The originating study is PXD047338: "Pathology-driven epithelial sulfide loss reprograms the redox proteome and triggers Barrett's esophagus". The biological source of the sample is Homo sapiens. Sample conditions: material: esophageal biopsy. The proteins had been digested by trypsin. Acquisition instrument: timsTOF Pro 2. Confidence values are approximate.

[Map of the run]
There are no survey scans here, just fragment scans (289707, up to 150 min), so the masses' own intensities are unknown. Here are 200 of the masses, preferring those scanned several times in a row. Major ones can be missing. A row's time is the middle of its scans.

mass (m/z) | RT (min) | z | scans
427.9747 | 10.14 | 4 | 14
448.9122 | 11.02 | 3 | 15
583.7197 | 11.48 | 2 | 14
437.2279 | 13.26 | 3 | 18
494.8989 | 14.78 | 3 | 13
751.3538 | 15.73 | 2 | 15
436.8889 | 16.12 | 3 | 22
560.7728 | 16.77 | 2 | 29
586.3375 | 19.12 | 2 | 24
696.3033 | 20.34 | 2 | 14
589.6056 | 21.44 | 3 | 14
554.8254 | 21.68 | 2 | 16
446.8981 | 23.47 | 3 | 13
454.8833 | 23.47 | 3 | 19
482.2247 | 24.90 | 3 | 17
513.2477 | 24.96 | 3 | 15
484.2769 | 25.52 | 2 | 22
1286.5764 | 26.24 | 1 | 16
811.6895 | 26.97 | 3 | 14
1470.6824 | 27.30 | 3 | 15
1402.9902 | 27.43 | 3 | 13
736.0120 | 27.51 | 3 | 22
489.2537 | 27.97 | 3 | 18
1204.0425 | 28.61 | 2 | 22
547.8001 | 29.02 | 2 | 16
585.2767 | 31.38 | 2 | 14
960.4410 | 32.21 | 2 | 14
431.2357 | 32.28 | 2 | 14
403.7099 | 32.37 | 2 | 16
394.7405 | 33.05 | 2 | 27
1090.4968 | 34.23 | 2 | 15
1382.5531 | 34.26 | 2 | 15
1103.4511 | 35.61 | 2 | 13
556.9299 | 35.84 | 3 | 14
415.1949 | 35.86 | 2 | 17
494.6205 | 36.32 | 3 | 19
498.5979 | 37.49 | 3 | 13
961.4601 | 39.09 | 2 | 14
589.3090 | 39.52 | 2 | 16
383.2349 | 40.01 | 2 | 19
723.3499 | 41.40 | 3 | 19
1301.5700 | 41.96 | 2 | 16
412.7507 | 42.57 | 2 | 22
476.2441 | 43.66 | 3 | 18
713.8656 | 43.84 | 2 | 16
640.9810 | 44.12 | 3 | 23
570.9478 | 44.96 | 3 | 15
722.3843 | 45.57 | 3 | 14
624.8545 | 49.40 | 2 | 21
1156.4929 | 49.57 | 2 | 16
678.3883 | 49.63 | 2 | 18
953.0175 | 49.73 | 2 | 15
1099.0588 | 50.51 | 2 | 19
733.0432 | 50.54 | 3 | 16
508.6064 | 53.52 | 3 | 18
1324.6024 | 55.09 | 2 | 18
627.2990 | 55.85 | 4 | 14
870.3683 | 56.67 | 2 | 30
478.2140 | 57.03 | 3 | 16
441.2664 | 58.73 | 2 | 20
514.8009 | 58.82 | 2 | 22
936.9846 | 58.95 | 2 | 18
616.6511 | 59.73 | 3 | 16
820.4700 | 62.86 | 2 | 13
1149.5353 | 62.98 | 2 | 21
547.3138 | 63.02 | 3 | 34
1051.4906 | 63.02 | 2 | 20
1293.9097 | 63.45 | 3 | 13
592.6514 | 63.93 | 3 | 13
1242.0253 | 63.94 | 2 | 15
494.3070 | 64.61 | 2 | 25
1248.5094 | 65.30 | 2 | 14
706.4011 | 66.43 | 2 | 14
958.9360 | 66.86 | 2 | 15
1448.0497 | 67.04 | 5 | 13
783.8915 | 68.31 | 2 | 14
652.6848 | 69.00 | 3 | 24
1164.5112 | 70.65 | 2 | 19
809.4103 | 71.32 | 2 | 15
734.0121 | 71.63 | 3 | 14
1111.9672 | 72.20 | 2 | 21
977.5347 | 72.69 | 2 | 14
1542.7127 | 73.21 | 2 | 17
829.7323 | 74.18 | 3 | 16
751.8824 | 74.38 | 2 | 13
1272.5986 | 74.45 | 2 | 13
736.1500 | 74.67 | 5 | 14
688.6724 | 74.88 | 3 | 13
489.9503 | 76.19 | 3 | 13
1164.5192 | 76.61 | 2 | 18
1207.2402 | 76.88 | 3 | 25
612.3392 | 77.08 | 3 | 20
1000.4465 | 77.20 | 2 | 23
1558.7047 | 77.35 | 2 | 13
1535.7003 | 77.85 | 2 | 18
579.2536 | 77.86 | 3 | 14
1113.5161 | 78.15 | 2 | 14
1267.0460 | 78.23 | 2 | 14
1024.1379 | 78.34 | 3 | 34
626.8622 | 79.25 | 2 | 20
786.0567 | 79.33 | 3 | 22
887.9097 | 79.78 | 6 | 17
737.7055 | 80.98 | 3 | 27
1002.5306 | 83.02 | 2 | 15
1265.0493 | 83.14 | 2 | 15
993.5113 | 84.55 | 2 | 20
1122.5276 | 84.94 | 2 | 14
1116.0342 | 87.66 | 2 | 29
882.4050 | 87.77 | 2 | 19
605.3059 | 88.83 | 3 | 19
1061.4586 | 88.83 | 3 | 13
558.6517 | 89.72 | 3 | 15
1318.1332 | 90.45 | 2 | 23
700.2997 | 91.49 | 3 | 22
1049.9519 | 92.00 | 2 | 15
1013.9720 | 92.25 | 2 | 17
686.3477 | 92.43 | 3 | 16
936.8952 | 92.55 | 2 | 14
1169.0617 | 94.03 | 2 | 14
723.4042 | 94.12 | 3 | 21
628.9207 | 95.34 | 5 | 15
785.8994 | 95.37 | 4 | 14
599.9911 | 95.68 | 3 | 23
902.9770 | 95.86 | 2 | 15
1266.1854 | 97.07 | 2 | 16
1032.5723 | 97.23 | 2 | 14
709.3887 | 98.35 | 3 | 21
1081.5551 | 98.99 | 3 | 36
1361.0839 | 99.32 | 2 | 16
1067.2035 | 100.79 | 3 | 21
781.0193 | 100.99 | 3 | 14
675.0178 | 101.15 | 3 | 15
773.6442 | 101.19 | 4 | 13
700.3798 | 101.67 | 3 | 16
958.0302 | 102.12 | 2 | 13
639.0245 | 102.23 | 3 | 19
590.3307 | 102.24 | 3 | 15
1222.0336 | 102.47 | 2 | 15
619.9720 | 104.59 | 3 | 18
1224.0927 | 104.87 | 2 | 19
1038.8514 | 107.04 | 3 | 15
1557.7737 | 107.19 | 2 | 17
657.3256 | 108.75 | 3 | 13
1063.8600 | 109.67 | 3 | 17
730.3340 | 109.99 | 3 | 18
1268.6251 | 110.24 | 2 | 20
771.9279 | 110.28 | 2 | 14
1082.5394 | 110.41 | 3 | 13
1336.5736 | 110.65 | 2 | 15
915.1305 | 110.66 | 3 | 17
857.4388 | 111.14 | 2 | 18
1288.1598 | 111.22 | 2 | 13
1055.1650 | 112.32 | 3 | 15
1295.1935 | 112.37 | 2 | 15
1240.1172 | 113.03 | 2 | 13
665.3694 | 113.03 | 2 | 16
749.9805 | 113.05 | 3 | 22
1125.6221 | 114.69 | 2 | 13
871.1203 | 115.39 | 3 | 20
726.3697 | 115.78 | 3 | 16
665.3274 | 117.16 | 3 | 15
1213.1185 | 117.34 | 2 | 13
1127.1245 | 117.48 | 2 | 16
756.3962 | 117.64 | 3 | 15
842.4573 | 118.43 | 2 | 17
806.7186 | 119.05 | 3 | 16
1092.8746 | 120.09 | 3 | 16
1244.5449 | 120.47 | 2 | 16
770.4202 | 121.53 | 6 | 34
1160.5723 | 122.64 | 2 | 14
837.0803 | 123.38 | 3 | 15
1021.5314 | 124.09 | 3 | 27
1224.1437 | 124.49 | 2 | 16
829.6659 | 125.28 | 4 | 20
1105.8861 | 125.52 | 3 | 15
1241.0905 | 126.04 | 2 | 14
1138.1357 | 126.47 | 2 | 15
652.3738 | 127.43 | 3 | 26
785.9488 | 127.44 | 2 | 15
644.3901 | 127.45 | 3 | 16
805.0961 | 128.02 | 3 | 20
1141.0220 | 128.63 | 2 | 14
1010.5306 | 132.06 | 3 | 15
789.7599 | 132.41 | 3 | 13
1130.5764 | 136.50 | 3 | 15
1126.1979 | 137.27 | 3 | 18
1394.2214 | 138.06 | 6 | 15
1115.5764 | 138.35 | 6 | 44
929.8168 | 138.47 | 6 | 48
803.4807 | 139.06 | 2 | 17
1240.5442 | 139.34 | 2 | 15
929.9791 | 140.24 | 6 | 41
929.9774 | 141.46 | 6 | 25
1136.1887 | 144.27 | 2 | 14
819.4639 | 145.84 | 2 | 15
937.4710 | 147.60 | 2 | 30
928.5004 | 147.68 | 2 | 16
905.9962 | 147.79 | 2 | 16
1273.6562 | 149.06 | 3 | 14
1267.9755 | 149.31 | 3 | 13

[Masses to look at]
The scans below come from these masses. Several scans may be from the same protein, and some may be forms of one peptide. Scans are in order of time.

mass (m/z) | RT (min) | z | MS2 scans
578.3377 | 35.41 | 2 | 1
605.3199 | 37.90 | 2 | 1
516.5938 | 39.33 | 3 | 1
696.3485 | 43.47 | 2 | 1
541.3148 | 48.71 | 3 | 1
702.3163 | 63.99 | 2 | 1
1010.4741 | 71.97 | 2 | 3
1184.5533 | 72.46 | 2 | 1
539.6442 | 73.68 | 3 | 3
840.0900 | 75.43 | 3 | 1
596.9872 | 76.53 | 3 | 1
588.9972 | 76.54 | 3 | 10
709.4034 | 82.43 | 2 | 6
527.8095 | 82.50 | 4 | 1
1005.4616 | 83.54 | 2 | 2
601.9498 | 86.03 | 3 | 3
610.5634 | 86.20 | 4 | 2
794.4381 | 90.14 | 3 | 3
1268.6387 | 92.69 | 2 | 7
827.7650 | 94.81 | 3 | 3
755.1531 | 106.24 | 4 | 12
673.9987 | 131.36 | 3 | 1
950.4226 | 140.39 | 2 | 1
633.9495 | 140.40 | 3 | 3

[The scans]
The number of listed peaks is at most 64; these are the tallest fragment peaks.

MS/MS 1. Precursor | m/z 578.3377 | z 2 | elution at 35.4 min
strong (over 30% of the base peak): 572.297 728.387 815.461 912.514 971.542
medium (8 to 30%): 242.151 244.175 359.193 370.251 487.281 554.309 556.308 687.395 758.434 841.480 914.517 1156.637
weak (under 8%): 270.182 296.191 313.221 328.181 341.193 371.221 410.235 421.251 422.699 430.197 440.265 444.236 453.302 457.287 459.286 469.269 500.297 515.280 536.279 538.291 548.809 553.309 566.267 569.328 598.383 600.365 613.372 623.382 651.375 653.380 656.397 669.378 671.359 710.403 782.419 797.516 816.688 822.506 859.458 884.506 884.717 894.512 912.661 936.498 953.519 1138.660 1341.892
Sequence: ALGVGASIKDPK - 99%
Assignments:
* 359.19 = y3
* 487.28 = y4
* 600.37 = y5
* 687.40 = y6
* 758.43 = y7
* 815.46 = y8
* 914.52 = y9
* 971.54 = y10
* 242.15 = b3
* 469.27 = b6
* 556.31 = b7
* 669.38 = b8
* 912.51 = b10
* 953.52 = y10-H2O
* 538.29 = b7-H2O
* 651.38 = b8-H2O
* 894.51 = b10-H2O
* 884.51 = a10
* 569.33 = p-H2O++

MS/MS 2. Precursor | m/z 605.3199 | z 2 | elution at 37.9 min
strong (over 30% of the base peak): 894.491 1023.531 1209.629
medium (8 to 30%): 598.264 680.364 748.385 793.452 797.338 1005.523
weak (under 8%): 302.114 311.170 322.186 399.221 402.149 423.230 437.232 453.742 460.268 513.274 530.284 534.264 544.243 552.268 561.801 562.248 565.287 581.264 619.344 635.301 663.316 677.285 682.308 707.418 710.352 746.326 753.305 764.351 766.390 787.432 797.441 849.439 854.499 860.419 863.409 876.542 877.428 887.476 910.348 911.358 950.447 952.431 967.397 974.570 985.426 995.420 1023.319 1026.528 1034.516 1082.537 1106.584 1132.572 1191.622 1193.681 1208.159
Sequence: SVETLKEM[+31.9898]IK - 90%
Assignments:
* 423.23 = y3
* 552.27 = y4
* 680.36 = y5
* 793.45 = y6
* 894.49 = y7
* 1023.53 = y8
* 561.80 = y9++
* 530.28 = b5
* 787.43 = b7
* 950.45 = b8
* 534.26 = y4-H2O
* 1005.52 = y8-H2O
* 1209.63 = p

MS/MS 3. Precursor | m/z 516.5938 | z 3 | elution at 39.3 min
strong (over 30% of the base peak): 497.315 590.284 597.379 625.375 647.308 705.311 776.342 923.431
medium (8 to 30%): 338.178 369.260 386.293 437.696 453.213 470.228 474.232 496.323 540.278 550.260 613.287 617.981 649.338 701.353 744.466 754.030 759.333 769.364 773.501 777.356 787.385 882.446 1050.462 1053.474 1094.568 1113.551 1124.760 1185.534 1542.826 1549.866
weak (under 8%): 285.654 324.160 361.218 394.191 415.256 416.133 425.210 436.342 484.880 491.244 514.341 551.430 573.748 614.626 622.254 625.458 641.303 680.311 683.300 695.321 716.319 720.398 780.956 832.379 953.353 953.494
Sequence: RVLQQFADNDVSR - 90%
Assignments:
* 361.22 = y3
* 590.28 = y5
* 705.31 = y6
* 776.34 = y7
* 923.43 = y8
* 369.26 = b3
* 497.32 = b4
* 625.38 = b5
* 759.33 = y7-NH3
* 453.21 = y8-H2O++
* 597.38 = a5

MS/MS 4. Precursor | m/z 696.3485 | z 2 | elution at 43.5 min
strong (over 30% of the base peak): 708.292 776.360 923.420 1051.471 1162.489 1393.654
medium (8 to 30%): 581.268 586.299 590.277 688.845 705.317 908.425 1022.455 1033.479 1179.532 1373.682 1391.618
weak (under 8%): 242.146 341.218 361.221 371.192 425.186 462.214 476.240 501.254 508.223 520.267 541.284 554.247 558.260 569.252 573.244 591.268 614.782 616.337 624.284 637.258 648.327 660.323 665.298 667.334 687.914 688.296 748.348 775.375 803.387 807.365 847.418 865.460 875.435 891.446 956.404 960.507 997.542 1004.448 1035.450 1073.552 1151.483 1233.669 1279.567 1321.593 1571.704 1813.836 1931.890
Relative to scan 3, the neutral mass is about 156.08 Da lighter. The peaks in common include scan 3's y3, y6, y7 and y8.
Sequence: VLQQFADNDVSR - 98%
Assignments:
* 361.22 = y3
* 476.24 = y4
* 705.32 = y6
* 776.36 = y7
* 923.42 = y8
* 462.21 = y8++
* 1051.47 = y9
* 1179.53 = y10
* 590.28 = y10++
* 341.22 = b3
* 616.34 = b5
* 688.30 = y6-NH3
* 1033.48 = y9-H2O
* 581.27 = y10-H2O++

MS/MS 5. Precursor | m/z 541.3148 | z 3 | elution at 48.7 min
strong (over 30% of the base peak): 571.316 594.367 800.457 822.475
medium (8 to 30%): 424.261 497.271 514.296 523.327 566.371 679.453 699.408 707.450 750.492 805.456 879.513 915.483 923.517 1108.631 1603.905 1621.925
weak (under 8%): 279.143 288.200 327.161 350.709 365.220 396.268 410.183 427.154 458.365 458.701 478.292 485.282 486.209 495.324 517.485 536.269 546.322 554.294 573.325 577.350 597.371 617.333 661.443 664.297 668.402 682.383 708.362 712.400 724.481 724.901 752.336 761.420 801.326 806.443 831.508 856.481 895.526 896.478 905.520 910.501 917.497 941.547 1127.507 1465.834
Sequence: RPVAVALDTKGPEIR - 99%
Assignments:
* 288.20 = y2
* 514.30 = y4
* 571.32 = y5
* 699.41 = y6
* 800.46 = y7
* 915.48 = y8
* 1465.83 = y14
* 424.26 = b4
* 523.33 = b5
* 594.37 = b6
* 707.45 = b7
* 822.48 = b8
* 923.52 = b9
* 1108.63 = b11
* 497.27 = y4-NH3
* 554.29 = y5-NH3
* 682.38 = y6-NH3
* 724.90 = y14-NH3++
* 577.35 = b6-NH3
* 805.46 = b8-NH3
* 905.52 = b9-H2O
* 396.27 = a4
* 566.37 = a6
* 679.45 = a7
* 895.53 = a9
* 1621.93 = p

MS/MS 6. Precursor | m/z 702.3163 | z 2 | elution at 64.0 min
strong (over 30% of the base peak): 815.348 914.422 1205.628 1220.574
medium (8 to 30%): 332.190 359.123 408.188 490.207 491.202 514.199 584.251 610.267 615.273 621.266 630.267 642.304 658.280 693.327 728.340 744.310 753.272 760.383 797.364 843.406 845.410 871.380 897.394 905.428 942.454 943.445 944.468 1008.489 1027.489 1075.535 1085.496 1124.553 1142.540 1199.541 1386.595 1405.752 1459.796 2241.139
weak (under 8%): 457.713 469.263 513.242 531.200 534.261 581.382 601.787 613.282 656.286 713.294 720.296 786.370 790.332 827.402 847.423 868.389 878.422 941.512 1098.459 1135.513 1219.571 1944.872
Sequence: AEGSDVANAVLDGAD - 99%
Assignments:
* 490.21 = y5
* 845.41 = y9
* 944.47 = y10
* 630.27 = b7
* 744.31 = b8
* 815.35 = b9
* 914.42 = b10
* 1027.49 = b11
* 1142.54 = b12
* 1199.54 = b13
* 359.12 = y4-H2O
* 642.30 = y7-H2O
* 827.40 = y9-H2O
* 897.39 = b10-NH3

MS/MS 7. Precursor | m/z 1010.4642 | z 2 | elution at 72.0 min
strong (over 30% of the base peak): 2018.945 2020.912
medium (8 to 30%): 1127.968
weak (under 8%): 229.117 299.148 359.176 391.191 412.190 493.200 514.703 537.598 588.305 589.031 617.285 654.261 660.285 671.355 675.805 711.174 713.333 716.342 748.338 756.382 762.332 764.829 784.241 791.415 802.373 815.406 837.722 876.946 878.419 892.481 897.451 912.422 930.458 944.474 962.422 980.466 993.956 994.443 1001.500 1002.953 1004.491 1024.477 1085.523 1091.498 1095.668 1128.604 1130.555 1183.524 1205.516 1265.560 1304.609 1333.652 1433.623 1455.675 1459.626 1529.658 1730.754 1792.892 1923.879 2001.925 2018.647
Sequence: VESSALEVDQDVLDEESR - 90%
Assignments:
* 391.19 = y3
* 748.34 = y6
* 962.42 = y8
* 1205.52 = y10
* 1304.61 = y11
* 1433.62 = y12
* 229.12 = b2
* 716.34 = b7
* 815.41 = b8
* 930.46 = b9
* 1529.66 = y13-NH3
* 912.42 = b9-H2O

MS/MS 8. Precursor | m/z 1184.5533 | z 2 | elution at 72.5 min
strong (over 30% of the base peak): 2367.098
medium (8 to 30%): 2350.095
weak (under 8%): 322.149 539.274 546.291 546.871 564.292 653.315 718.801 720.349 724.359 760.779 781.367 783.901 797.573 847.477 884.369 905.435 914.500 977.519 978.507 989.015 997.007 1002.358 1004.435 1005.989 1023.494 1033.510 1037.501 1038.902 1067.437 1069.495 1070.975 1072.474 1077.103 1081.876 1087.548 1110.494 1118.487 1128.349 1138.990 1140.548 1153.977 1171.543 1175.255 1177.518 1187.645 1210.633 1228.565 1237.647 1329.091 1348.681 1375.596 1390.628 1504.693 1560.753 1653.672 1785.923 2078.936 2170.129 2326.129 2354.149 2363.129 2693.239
Sequence: IIM[+15.9949]TSSASGIYGN[+0.9840]FGQANYSAAK - 40% or IIM[+15.9949]TSSASGIYGNFGQANYSAAK isolated at M+1 - 30% or IIM[+15.9949]TSSASGIYGNFGQ[+0.9840]ANYSAAK - 15%
Assignments, taking the likeliest candidate:
* 539.27 = y5
* 653.32 = y6
* 724.36 = y7
* 1171.54 = y11
* 1228.57 = y12
* 1504.69 = y14
* 781.37 = y15++
* 720.35 = b7
* 1140.55 = b11

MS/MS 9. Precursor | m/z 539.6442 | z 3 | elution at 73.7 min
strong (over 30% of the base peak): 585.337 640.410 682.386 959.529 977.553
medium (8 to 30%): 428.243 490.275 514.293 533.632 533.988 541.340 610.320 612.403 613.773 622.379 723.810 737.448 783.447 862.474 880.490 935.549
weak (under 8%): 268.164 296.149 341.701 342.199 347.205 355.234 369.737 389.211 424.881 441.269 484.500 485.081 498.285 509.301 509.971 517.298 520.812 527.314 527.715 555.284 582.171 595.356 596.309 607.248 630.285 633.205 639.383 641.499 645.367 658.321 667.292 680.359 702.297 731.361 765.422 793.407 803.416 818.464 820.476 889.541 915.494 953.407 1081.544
Sequence: AKVELVPPTPAEIPR - 99%
Assignments:
* 514.29 = y4
* 585.34 = y5
* 682.39 = y6
* 341.70 = y6++
* 783.45 = y7
* 880.49 = y8
* 977.55 = y9
* 595.36 = y11++
* 428.24 = b4
* 541.34 = b5
* 640.41 = b6
* 737.45 = b7
* 935.55 = b9
* 765.42 = y7-H2O
* 862.47 = y8-H2O
* 959.53 = y9-H2O
* 441.27 = internal-VELV

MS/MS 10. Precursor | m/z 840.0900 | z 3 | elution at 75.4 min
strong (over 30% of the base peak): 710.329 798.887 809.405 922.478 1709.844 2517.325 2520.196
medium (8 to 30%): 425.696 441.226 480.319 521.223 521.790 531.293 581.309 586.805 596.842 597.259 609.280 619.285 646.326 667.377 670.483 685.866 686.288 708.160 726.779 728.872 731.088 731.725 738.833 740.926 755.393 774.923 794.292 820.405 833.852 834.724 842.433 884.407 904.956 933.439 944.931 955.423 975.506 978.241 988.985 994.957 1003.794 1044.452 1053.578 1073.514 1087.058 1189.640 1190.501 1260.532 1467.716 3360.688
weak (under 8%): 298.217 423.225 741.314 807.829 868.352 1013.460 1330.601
Sequence: RIPIHNEDITYDELVLM[+15.9949]M[+15.9949]QR - 90%
Assignments:
* 597.26 = y4
* 710.33 = y5
* 809.41 = y6
* 922.48 = y7
* 975.51 = b8
* 1189.64 = b10
* 1467.72 = b12
* 798.89 = b13++
* 1709.84 = b14
* 904.96 = b15++
* 586.81 = b10-NH3++
* 521.22 = internal-YDEL

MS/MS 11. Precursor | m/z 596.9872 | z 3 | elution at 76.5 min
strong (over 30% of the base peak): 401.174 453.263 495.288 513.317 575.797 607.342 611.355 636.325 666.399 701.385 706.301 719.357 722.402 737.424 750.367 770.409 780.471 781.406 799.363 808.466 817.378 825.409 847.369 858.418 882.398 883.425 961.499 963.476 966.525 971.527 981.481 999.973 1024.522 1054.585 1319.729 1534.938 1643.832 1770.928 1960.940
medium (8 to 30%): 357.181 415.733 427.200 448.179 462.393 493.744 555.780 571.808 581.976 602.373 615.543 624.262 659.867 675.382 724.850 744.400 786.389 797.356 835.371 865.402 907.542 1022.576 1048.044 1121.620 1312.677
Sequence: KGVNLPGAAVDLPAVSEK with an aluminium ion in place of three protons (+23.958 Da) (unlocalised) - 40%
Assignments:
* 882.40 = y8
* 981.48 = y9
* 666.40 = b7
* 737.42 = b8
* 808.47 = b9
* 907.54 = b10
* 1022.58 = b11
* 750.37 = y7-NH3
* 865.40 = y8-NH3
* 963.48 = y9-H2O
* 1643.83 = y17-NH3
* 495.29 = b5-NH3
* 780.47 = a9

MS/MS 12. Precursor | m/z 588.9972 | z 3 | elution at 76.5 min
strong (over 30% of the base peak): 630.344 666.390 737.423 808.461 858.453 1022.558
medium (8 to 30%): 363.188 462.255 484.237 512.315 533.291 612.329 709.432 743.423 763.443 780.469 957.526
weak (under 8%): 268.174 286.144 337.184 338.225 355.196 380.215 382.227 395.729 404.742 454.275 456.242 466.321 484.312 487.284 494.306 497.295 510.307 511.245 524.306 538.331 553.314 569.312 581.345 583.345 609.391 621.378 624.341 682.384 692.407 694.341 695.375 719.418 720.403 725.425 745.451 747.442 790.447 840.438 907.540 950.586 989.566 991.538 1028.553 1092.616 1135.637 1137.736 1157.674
Sequence: KGVNLPGAAVDLPAVSEK - 99%
Assignments:
* 363.19 = y3
* 462.26 = y4
* 533.29 = y5
* 630.34 = y6
* 743.42 = y7
* 858.45 = y8
* 957.53 = y9
* 1028.55 = y10
* 790.45 = y16++
* 512.32 = b5
* 666.39 = b7
* 737.42 = b8
* 808.46 = b9
* 404.74 = b9++
* 907.54 = b10
* 454.28 = b10++
* 1022.56 = b11
* 1135.64 = b12
* 612.33 = y6-H2O
* 725.43 = y7-H2O
* 840.44 = y8-H2O
* 494.31 = b5-H2O
* 719.42 = b8-H2O
* 720.40 = b8-NH3
* 395.73 = b9-H2O++
* 709.43 = a8
* 780.47 = a9
* 355.20 = internal-PAVS
* 484.24 = internal-PAVSE
* 511.25 = internal-PGAAVD

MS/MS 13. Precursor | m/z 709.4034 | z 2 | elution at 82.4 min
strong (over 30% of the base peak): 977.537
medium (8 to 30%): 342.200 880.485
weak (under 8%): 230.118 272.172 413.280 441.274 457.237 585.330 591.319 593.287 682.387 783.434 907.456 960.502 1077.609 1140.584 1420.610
Against scan 9, this peptide measures about 199.12 Da lighter. Shared peaks include scan 9's y5, y6, y7, y8 and y9.
Sequence: VELVPPTPAEIPR - 99%
Assignments:
* 272.17 = y2
* 585.33 = y5
* 682.39 = y6
* 783.43 = y7
* 880.49 = y8
* 977.54 = y9
* 342.20 = b3
* 441.27 = b4
* 960.50 = y9-NH3
* 593.29 = internal-PPTPAE

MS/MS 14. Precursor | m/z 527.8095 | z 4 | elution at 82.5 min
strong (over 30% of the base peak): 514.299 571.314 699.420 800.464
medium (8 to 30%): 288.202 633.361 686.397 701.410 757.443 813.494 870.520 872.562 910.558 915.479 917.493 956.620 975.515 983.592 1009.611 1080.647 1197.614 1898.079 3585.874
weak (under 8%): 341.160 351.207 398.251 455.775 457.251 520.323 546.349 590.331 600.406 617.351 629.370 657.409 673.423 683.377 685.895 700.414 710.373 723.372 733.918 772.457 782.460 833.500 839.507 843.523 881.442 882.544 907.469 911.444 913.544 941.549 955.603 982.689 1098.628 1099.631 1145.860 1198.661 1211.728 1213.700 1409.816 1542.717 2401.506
Compared with scan 5, the neutral mass is about 486.29 Da heavier. Shared peaks include that scan's y2, y4, y5, y6, y7 and y8. Moved by the same mass: that scan's b4 to 910.56 (b8 here), b5 to 1009.61 (b9 here), b6 to 1080.65 (b10 here), b9 to 1409.82 (b13 here).
Sequence: PILYRPVAVALDTKGPEIR - 99%
Assignments:
* 288.20 = y2
* 514.30 = y4
* 571.31 = y5
* 699.42 = y6
* 800.46 = y7
* 915.48 = y8
* 1099.63 = y10
* 1198.66 = y11
* 1898.08 = y17
* 633.36 = y17+++
* 839.51 = b7
* 910.56 = b8
* 455.78 = b8++
* 1009.61 = b9
* 1080.65 = b10
* 1409.82 = b13
* 782.46 = y7-H2O

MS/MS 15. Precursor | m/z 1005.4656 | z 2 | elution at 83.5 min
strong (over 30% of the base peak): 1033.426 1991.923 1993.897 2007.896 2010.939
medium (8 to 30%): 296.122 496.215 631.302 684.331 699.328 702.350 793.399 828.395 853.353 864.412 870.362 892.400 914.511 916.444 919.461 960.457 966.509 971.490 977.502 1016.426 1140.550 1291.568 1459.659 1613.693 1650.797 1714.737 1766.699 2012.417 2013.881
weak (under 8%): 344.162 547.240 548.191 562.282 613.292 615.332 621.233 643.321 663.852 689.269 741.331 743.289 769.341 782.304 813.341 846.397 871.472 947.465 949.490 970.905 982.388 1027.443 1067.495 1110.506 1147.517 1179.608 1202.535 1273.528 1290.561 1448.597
Sequence: IIM[+15.9949]TSSASGIYGNFGQANY - 90%
Assignments:
* 296.12 = y2
* 813.34 = y7
* 870.36 = y8
* 1033.43 = y9
* 1290.56 = y12
* 562.28 = b5
* 864.41 = b9
* 977.50 = b10
* 1140.55 = b11
* 853.35 = y8-NH3
* 1273.53 = y12-NH3
* 1766.70 = y17-NH3
* 631.30 = b6-H2O
* 702.35 = b7-H2O
* 846.40 = b9-H2O
* 1650.80 = b17-CH4SO
* 949.49 = a10
* 1291.57 = y12 13C

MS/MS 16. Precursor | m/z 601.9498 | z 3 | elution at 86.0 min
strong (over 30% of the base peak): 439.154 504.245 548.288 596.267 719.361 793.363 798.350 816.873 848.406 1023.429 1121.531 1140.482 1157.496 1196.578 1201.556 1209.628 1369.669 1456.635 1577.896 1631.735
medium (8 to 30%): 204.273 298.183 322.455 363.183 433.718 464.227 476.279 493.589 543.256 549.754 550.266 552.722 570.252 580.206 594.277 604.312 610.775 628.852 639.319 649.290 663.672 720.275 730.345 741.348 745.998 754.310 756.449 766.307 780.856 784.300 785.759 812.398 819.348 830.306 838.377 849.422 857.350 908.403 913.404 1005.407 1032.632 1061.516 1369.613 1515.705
Sequence: GADFLVTEVENGGSLGSK and an aluminium ion in place of three protons (+23.958 Da), position not fixed by the fragments - 40%
Assignments:
* 548.29 = y6
* 719.36 = y8
* 848.41 = y9
* 780.86 = y15++
* 838.38 = y16++
* 504.25 = b5
* 857.35 = b8
* 596.27 = p-NH3+++

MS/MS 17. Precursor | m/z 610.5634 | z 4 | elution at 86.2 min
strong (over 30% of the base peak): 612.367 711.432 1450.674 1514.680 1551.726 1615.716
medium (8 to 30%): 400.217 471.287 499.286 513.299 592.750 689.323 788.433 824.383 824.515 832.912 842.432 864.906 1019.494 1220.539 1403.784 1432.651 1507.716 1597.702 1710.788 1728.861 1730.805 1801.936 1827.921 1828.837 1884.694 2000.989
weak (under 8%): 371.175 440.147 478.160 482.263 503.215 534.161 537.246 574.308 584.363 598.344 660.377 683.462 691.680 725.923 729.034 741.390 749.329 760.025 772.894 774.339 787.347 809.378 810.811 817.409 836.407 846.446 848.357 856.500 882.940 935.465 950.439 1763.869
Sequence: KGDVVIVLTGW[+31.9898]RPGSGFTNTM[+15.9949]R - 30% or KGDVVIVLTGW[+31.9898]RP[+15.9949]GSGFTNTMR - 5%
Assignments, taking the likeliest candidate:
* 537.25 = y4
* 1514.68 = y13
* 1615.72 = y14
* 864.91 = y15++
* 400.22 = b4
* 499.29 = b5
* 612.37 = b6
* 711.43 = b7
* 824.52 = b8
* 1801.94 = b17
* 824.38 = y7-H2O
* 1450.67 = y13-CH4SO
* 749.33 = y13-NH3++
* 1551.73 = y14-CH4SO
* 1597.70 = y14-H2O
* 1710.79 = y15-H2O
* 1763.87 = y16-CH4SO
* 482.26 = b5-NH3
* 471.29 = a5

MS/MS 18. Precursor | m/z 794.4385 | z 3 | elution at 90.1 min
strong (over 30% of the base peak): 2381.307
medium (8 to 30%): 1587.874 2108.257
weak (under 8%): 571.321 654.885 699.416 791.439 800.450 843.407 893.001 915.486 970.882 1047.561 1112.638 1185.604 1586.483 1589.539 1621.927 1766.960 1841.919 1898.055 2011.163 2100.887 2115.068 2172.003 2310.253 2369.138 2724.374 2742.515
Compared with scan 14, the neutral mass is about 273.08 Da heavier. Shared peaks include that scan's y5, y6, y7, y8 and y17.
Sequence: ASDPILYRPVAVALDTKGPEIR - 99%
Assignments:
* 571.32 = y5
* 699.42 = y6
* 800.45 = y7
* 915.49 = y8
* 1621.93 = y15
* 893.00 = y16++
* 1898.06 = y17
* 2011.16 = y18
* 2108.26 = y19
* 2310.25 = y21
* 791.44 = b15++
* 1047.56 = b20++
* 1766.96 = y16-H2O
* 2381.31 = p

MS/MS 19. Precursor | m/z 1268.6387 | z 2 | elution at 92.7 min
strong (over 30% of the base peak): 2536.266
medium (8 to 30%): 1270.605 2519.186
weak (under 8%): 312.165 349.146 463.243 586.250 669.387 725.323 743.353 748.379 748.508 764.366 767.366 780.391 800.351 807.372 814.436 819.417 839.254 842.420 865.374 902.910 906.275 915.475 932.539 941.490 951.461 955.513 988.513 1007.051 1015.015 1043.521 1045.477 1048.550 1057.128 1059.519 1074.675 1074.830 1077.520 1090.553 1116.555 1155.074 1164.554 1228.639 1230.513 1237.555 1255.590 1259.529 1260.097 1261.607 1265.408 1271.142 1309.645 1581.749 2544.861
Sequence: VQETGDIVISNAYVDLAPTSGTSAK - 90%
Assignments:
* 748.38 = y8
* 819.42 = y9
* 1309.65 = y13
* 1090.55 = y22++
* 1155.07 = y23++
* 743.35 = b7
* 842.42 = b8
* 955.51 = b9
* 915.48 = y10-NH3
* 2536.27 = p

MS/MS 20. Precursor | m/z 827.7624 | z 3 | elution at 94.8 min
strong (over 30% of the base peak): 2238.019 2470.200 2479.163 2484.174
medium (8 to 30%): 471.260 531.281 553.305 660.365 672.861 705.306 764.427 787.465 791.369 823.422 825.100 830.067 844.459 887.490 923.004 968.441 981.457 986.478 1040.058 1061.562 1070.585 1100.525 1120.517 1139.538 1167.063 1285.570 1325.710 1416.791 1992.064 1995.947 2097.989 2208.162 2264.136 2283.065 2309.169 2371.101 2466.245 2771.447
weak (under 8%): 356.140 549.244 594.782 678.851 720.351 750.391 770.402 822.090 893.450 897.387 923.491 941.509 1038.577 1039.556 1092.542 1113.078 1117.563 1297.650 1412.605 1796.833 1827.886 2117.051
Sequence: TATESFASDPILYRP[+15.9949]VAVALDTK - 25% or TATESFASDP[+15.9949]ILYRPVAVALDTK - 10%
Assignments, taking the likeliest candidate:
* 887.49 = y16++
* 923.00 = y17++
* 1992.06 = y18
* 1040.06 = y19++
* 2208.16 = y20
* 2309.17 = y21
* 770.40 = y21+++
* 1120.52 = b11
* 1117.56 = b21++
* 822.09 = p-NH3+++

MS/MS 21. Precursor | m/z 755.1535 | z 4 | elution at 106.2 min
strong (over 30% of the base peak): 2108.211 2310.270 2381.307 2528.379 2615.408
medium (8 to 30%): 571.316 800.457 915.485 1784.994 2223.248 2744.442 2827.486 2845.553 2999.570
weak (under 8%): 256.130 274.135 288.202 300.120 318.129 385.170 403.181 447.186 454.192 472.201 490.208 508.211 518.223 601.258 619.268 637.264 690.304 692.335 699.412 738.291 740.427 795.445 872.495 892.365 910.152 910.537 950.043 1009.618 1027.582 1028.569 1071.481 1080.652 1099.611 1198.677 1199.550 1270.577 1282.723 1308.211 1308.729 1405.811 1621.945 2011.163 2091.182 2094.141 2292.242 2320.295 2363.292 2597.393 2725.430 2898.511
Compared with scan 18, the neutral mass is about 636.29 Da heavier. Recurring here: that scan's y5, y6, y7, y8, y15, y18 and y21.
Sequence: TATESFASDPILYRPVAVALDTKGPEIR - 99%
Assignments:
* 288.20 = y2
* 571.32 = y5
* 699.41 = y6
* 800.46 = y7
* 915.49 = y8
* 1028.57 = y9
* 1099.61 = y10
* 1198.68 = y11
* 1621.95 = y15
* 1784.99 = y16
* 2011.16 = y18
* 2108.21 = y19
* 2223.25 = y20
* 2310.27 = y21
* 2381.31 = y22
* 2528.38 = y23
* 2615.41 = y24
* 1308.21 = y24++
* 2744.44 = y25
* 274.14 = b3
* 403.18 = b4
* 490.21 = b5
* 2091.18 = y19-NH3
* 2292.24 = y21-H2O
* 2363.29 = y22-H2O
* 2597.39 = y24-H2O
* 2827.49 = y26-H2O
* 2898.51 = y27-H2O
* 256.13 = b3-H2O
* 385.17 = b4-H2O
* 472.20 = b5-H2O
* 619.27 = b6-H2O
* 690.30 = b7-H2O
* 892.37 = b9-H2O
* 300.12 = internal-SDP
* 318.13 = internal-TES

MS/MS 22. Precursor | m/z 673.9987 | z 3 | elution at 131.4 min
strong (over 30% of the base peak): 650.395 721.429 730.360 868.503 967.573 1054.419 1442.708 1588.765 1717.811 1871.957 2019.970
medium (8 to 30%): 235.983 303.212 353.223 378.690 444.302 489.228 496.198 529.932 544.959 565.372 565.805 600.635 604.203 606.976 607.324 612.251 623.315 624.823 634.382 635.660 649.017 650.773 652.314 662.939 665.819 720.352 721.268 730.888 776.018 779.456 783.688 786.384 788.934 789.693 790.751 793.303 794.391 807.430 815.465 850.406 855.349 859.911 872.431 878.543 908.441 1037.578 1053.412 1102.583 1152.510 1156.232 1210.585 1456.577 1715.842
Sequence: FGVEQDVDM[+31.9898]VFASFIRK - 90%
Assignments:
* 303.21 = y2
* 650.40 = y5
* 721.43 = y6
* 868.50 = y7
* 967.57 = y8
* 565.81 = y9++
* 623.32 = y10++
* 730.36 = y12++
* 794.39 = y13++
* 908.44 = y15++
* 1053.41 = b9
* 1442.71 = y12-NH3
* 850.41 = y14-NH3++
* 2019.97 = p

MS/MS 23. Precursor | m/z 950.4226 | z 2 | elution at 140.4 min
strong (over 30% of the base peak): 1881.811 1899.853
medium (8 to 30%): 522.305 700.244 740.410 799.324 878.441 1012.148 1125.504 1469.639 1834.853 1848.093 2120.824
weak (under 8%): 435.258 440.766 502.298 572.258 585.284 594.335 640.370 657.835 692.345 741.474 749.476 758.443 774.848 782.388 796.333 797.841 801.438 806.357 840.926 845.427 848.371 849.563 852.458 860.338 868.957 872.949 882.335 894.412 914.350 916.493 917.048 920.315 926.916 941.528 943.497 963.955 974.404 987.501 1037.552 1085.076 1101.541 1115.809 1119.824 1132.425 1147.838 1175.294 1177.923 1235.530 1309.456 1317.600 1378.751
Sequence: FGVEQDVDM[+15.9949]VFASFIR with an aluminium ion in place of three protons (+23.958 Da); the site is not settled - 40%
Assignments:
* 522.31 = y4
* 740.41 = y6
* 1101.54 = y9
* 700.24 = b6
* 799.32 = b7
* 914.35 = b8
* 1899.85 = p

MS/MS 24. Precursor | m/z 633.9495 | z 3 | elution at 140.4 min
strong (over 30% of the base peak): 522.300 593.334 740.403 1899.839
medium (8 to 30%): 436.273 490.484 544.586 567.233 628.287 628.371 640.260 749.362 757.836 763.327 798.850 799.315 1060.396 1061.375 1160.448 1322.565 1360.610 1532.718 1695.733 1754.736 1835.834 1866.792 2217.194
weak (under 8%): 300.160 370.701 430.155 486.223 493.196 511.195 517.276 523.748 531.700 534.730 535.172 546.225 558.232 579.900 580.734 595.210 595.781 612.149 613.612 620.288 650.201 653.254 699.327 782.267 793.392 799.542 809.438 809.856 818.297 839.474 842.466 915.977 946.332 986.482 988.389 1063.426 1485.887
Sequence: FGVEQDVDM[+15.9949]VFASFIR, carrying an aluminium ion in place of three protons (+23.958 Da) at an undetermined site - 40%
Assignments:
* 522.30 = y4
* 593.33 = y5
* 740.40 = y6
* 370.70 = y6++
* 839.47 = y7
* 798.85 = y13++
* 1695.73 = y14
* 799.32 = b7
* 1061.38 = b9
* 1160.45 = b10
* 628.29 = p-NH3+++
* 1899.84 = p

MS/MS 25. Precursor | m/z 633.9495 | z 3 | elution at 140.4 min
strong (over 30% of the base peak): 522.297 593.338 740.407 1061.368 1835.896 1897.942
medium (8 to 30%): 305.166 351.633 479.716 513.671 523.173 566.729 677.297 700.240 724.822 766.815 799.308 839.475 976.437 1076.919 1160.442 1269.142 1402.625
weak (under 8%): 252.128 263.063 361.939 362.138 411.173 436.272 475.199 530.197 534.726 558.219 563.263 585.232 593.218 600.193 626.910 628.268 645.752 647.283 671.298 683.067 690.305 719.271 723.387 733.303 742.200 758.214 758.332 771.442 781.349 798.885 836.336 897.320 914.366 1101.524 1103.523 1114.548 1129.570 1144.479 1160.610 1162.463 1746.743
Sequence: FGVEQDVDM[+15.9949]VFASFIR plus an aluminium ion in place of three protons (+23.958 Da), site not determined - 40%
Assignments:
* 522.30 = y4
* 593.34 = y5
* 740.41 = y6
* 839.48 = y7
* 1101.52 = y9
* 585.23 = b5
* 700.24 = b6
* 799.31 = b7
* 1061.37 = b9
* 1160.44 = b10
* 723.39 = y6-NH3
* 897.32 = b8-NH3
* 628.27 = p-NH3+++

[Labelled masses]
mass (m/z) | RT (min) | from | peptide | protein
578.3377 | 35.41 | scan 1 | ALGVGASIKDPK | HSD17B4
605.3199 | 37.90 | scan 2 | SVETLKEM[+31.9898]IK | PKM
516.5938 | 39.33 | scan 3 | RVLQQFADNDVSR | HSD17B4
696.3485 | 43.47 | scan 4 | VLQQFADNDVSR | HSD17B4
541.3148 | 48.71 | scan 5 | RPVAVALDTKGPEIR | PKM
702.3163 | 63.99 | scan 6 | AEGSDVANAVLDGAD | PKM
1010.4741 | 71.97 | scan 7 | VESSALEVDQDVLDEESR | SNX16
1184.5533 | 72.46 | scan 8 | IIM[+15.9949]TSSASGIYGN[+0.9840]FGQANYSAAK (modification uncertain) | HSD17B4
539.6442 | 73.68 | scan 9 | AKVELVPPTPAEIPR | ATP5MG
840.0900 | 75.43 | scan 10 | RIPIHNEDITYDELVLM[+15.9949]M[+15.9949]QR | TFG
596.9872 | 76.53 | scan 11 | KGVNLPGAAVDLPAVSEK + an aluminium ion in place of three protons (+23.958 Da) (site open) (only a guess) | PKM, if the peptide is right
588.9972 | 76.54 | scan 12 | KGVNLPGAAVDLPAVSEK | PKM
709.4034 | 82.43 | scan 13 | VELVPPTPAEIPR | ATP5MG (or a close relative)
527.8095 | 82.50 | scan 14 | PILYRPVAVALDTKGPEIR | PKM
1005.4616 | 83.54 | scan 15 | IIM[+15.9949]TSSASGIYGNFGQANY | HSD17B4
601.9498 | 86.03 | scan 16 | GADFLVTEVENGGSLGSK with an aluminium ion in place of three protons (+23.958 Da) (unlocalised) (only a guess) | PKM, if the peptide is right
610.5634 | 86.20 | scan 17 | KGDVVIVLTGW[+31.9898]RPGSGFTNTM[+15.9949]R (only a guess) | PKM, if the peptide is right
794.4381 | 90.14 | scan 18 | ASDPILYRPVAVALDTKGPEIR | PKM
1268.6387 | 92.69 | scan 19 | VQETGDIVISNAYVDLAPTSGTSAK | HSD17B4
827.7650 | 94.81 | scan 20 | TATESFASDPILYRP[+15.9949]VAVALDTK (only a guess) | PKM, if the peptide is right
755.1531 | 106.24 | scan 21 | TATESFASDPILYRPVAVALDTKGPEIR | PKM
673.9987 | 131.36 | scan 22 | FGVEQDVDM[+31.9898]VFASFIRK | PKM
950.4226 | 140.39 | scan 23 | FGVEQDVDM[+15.9949]VFASFIR + an aluminium ion in place of three protons (+23.958 Da) (site open) (only a guess) | PKM, if the peptide is right
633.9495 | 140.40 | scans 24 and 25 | FGVEQDVDM[+15.9949]VFASFIR plus an aluminium ion in place of three protons (+23.958 Da), site not determined (only a guess) | PKM, if the peptide is right

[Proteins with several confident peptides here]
- Scans 1, 3, 4, 8, 15 and 19: 6 peptides of Peroxisomal multifunctional enzyme type 2 (HSD17B4, P51659). These scans cover residues 146-168, 348-359, 543-555 and 590-614 of its 736 residues.
- Scans 2, 5, 6, 12, 14, 18, 21 and 22: 8 peptides of Pyruvate kinase PKM (PKM, P14618). These scans cover residues 57-66, 93-120, 207-224, 231-247 and 343-357 of its 531 residues. Scans 11, 16, 17, 20, 23, 24 and 25 may belong here too.
- Scans 9 and 13: 2 peptides of ATP synthase F(0) complex subunit g, mitochondrial (ATP5MG, O75964). These scans cover residues 34-48 of its 103 residues. 1 of the peptides could also come from a close relative.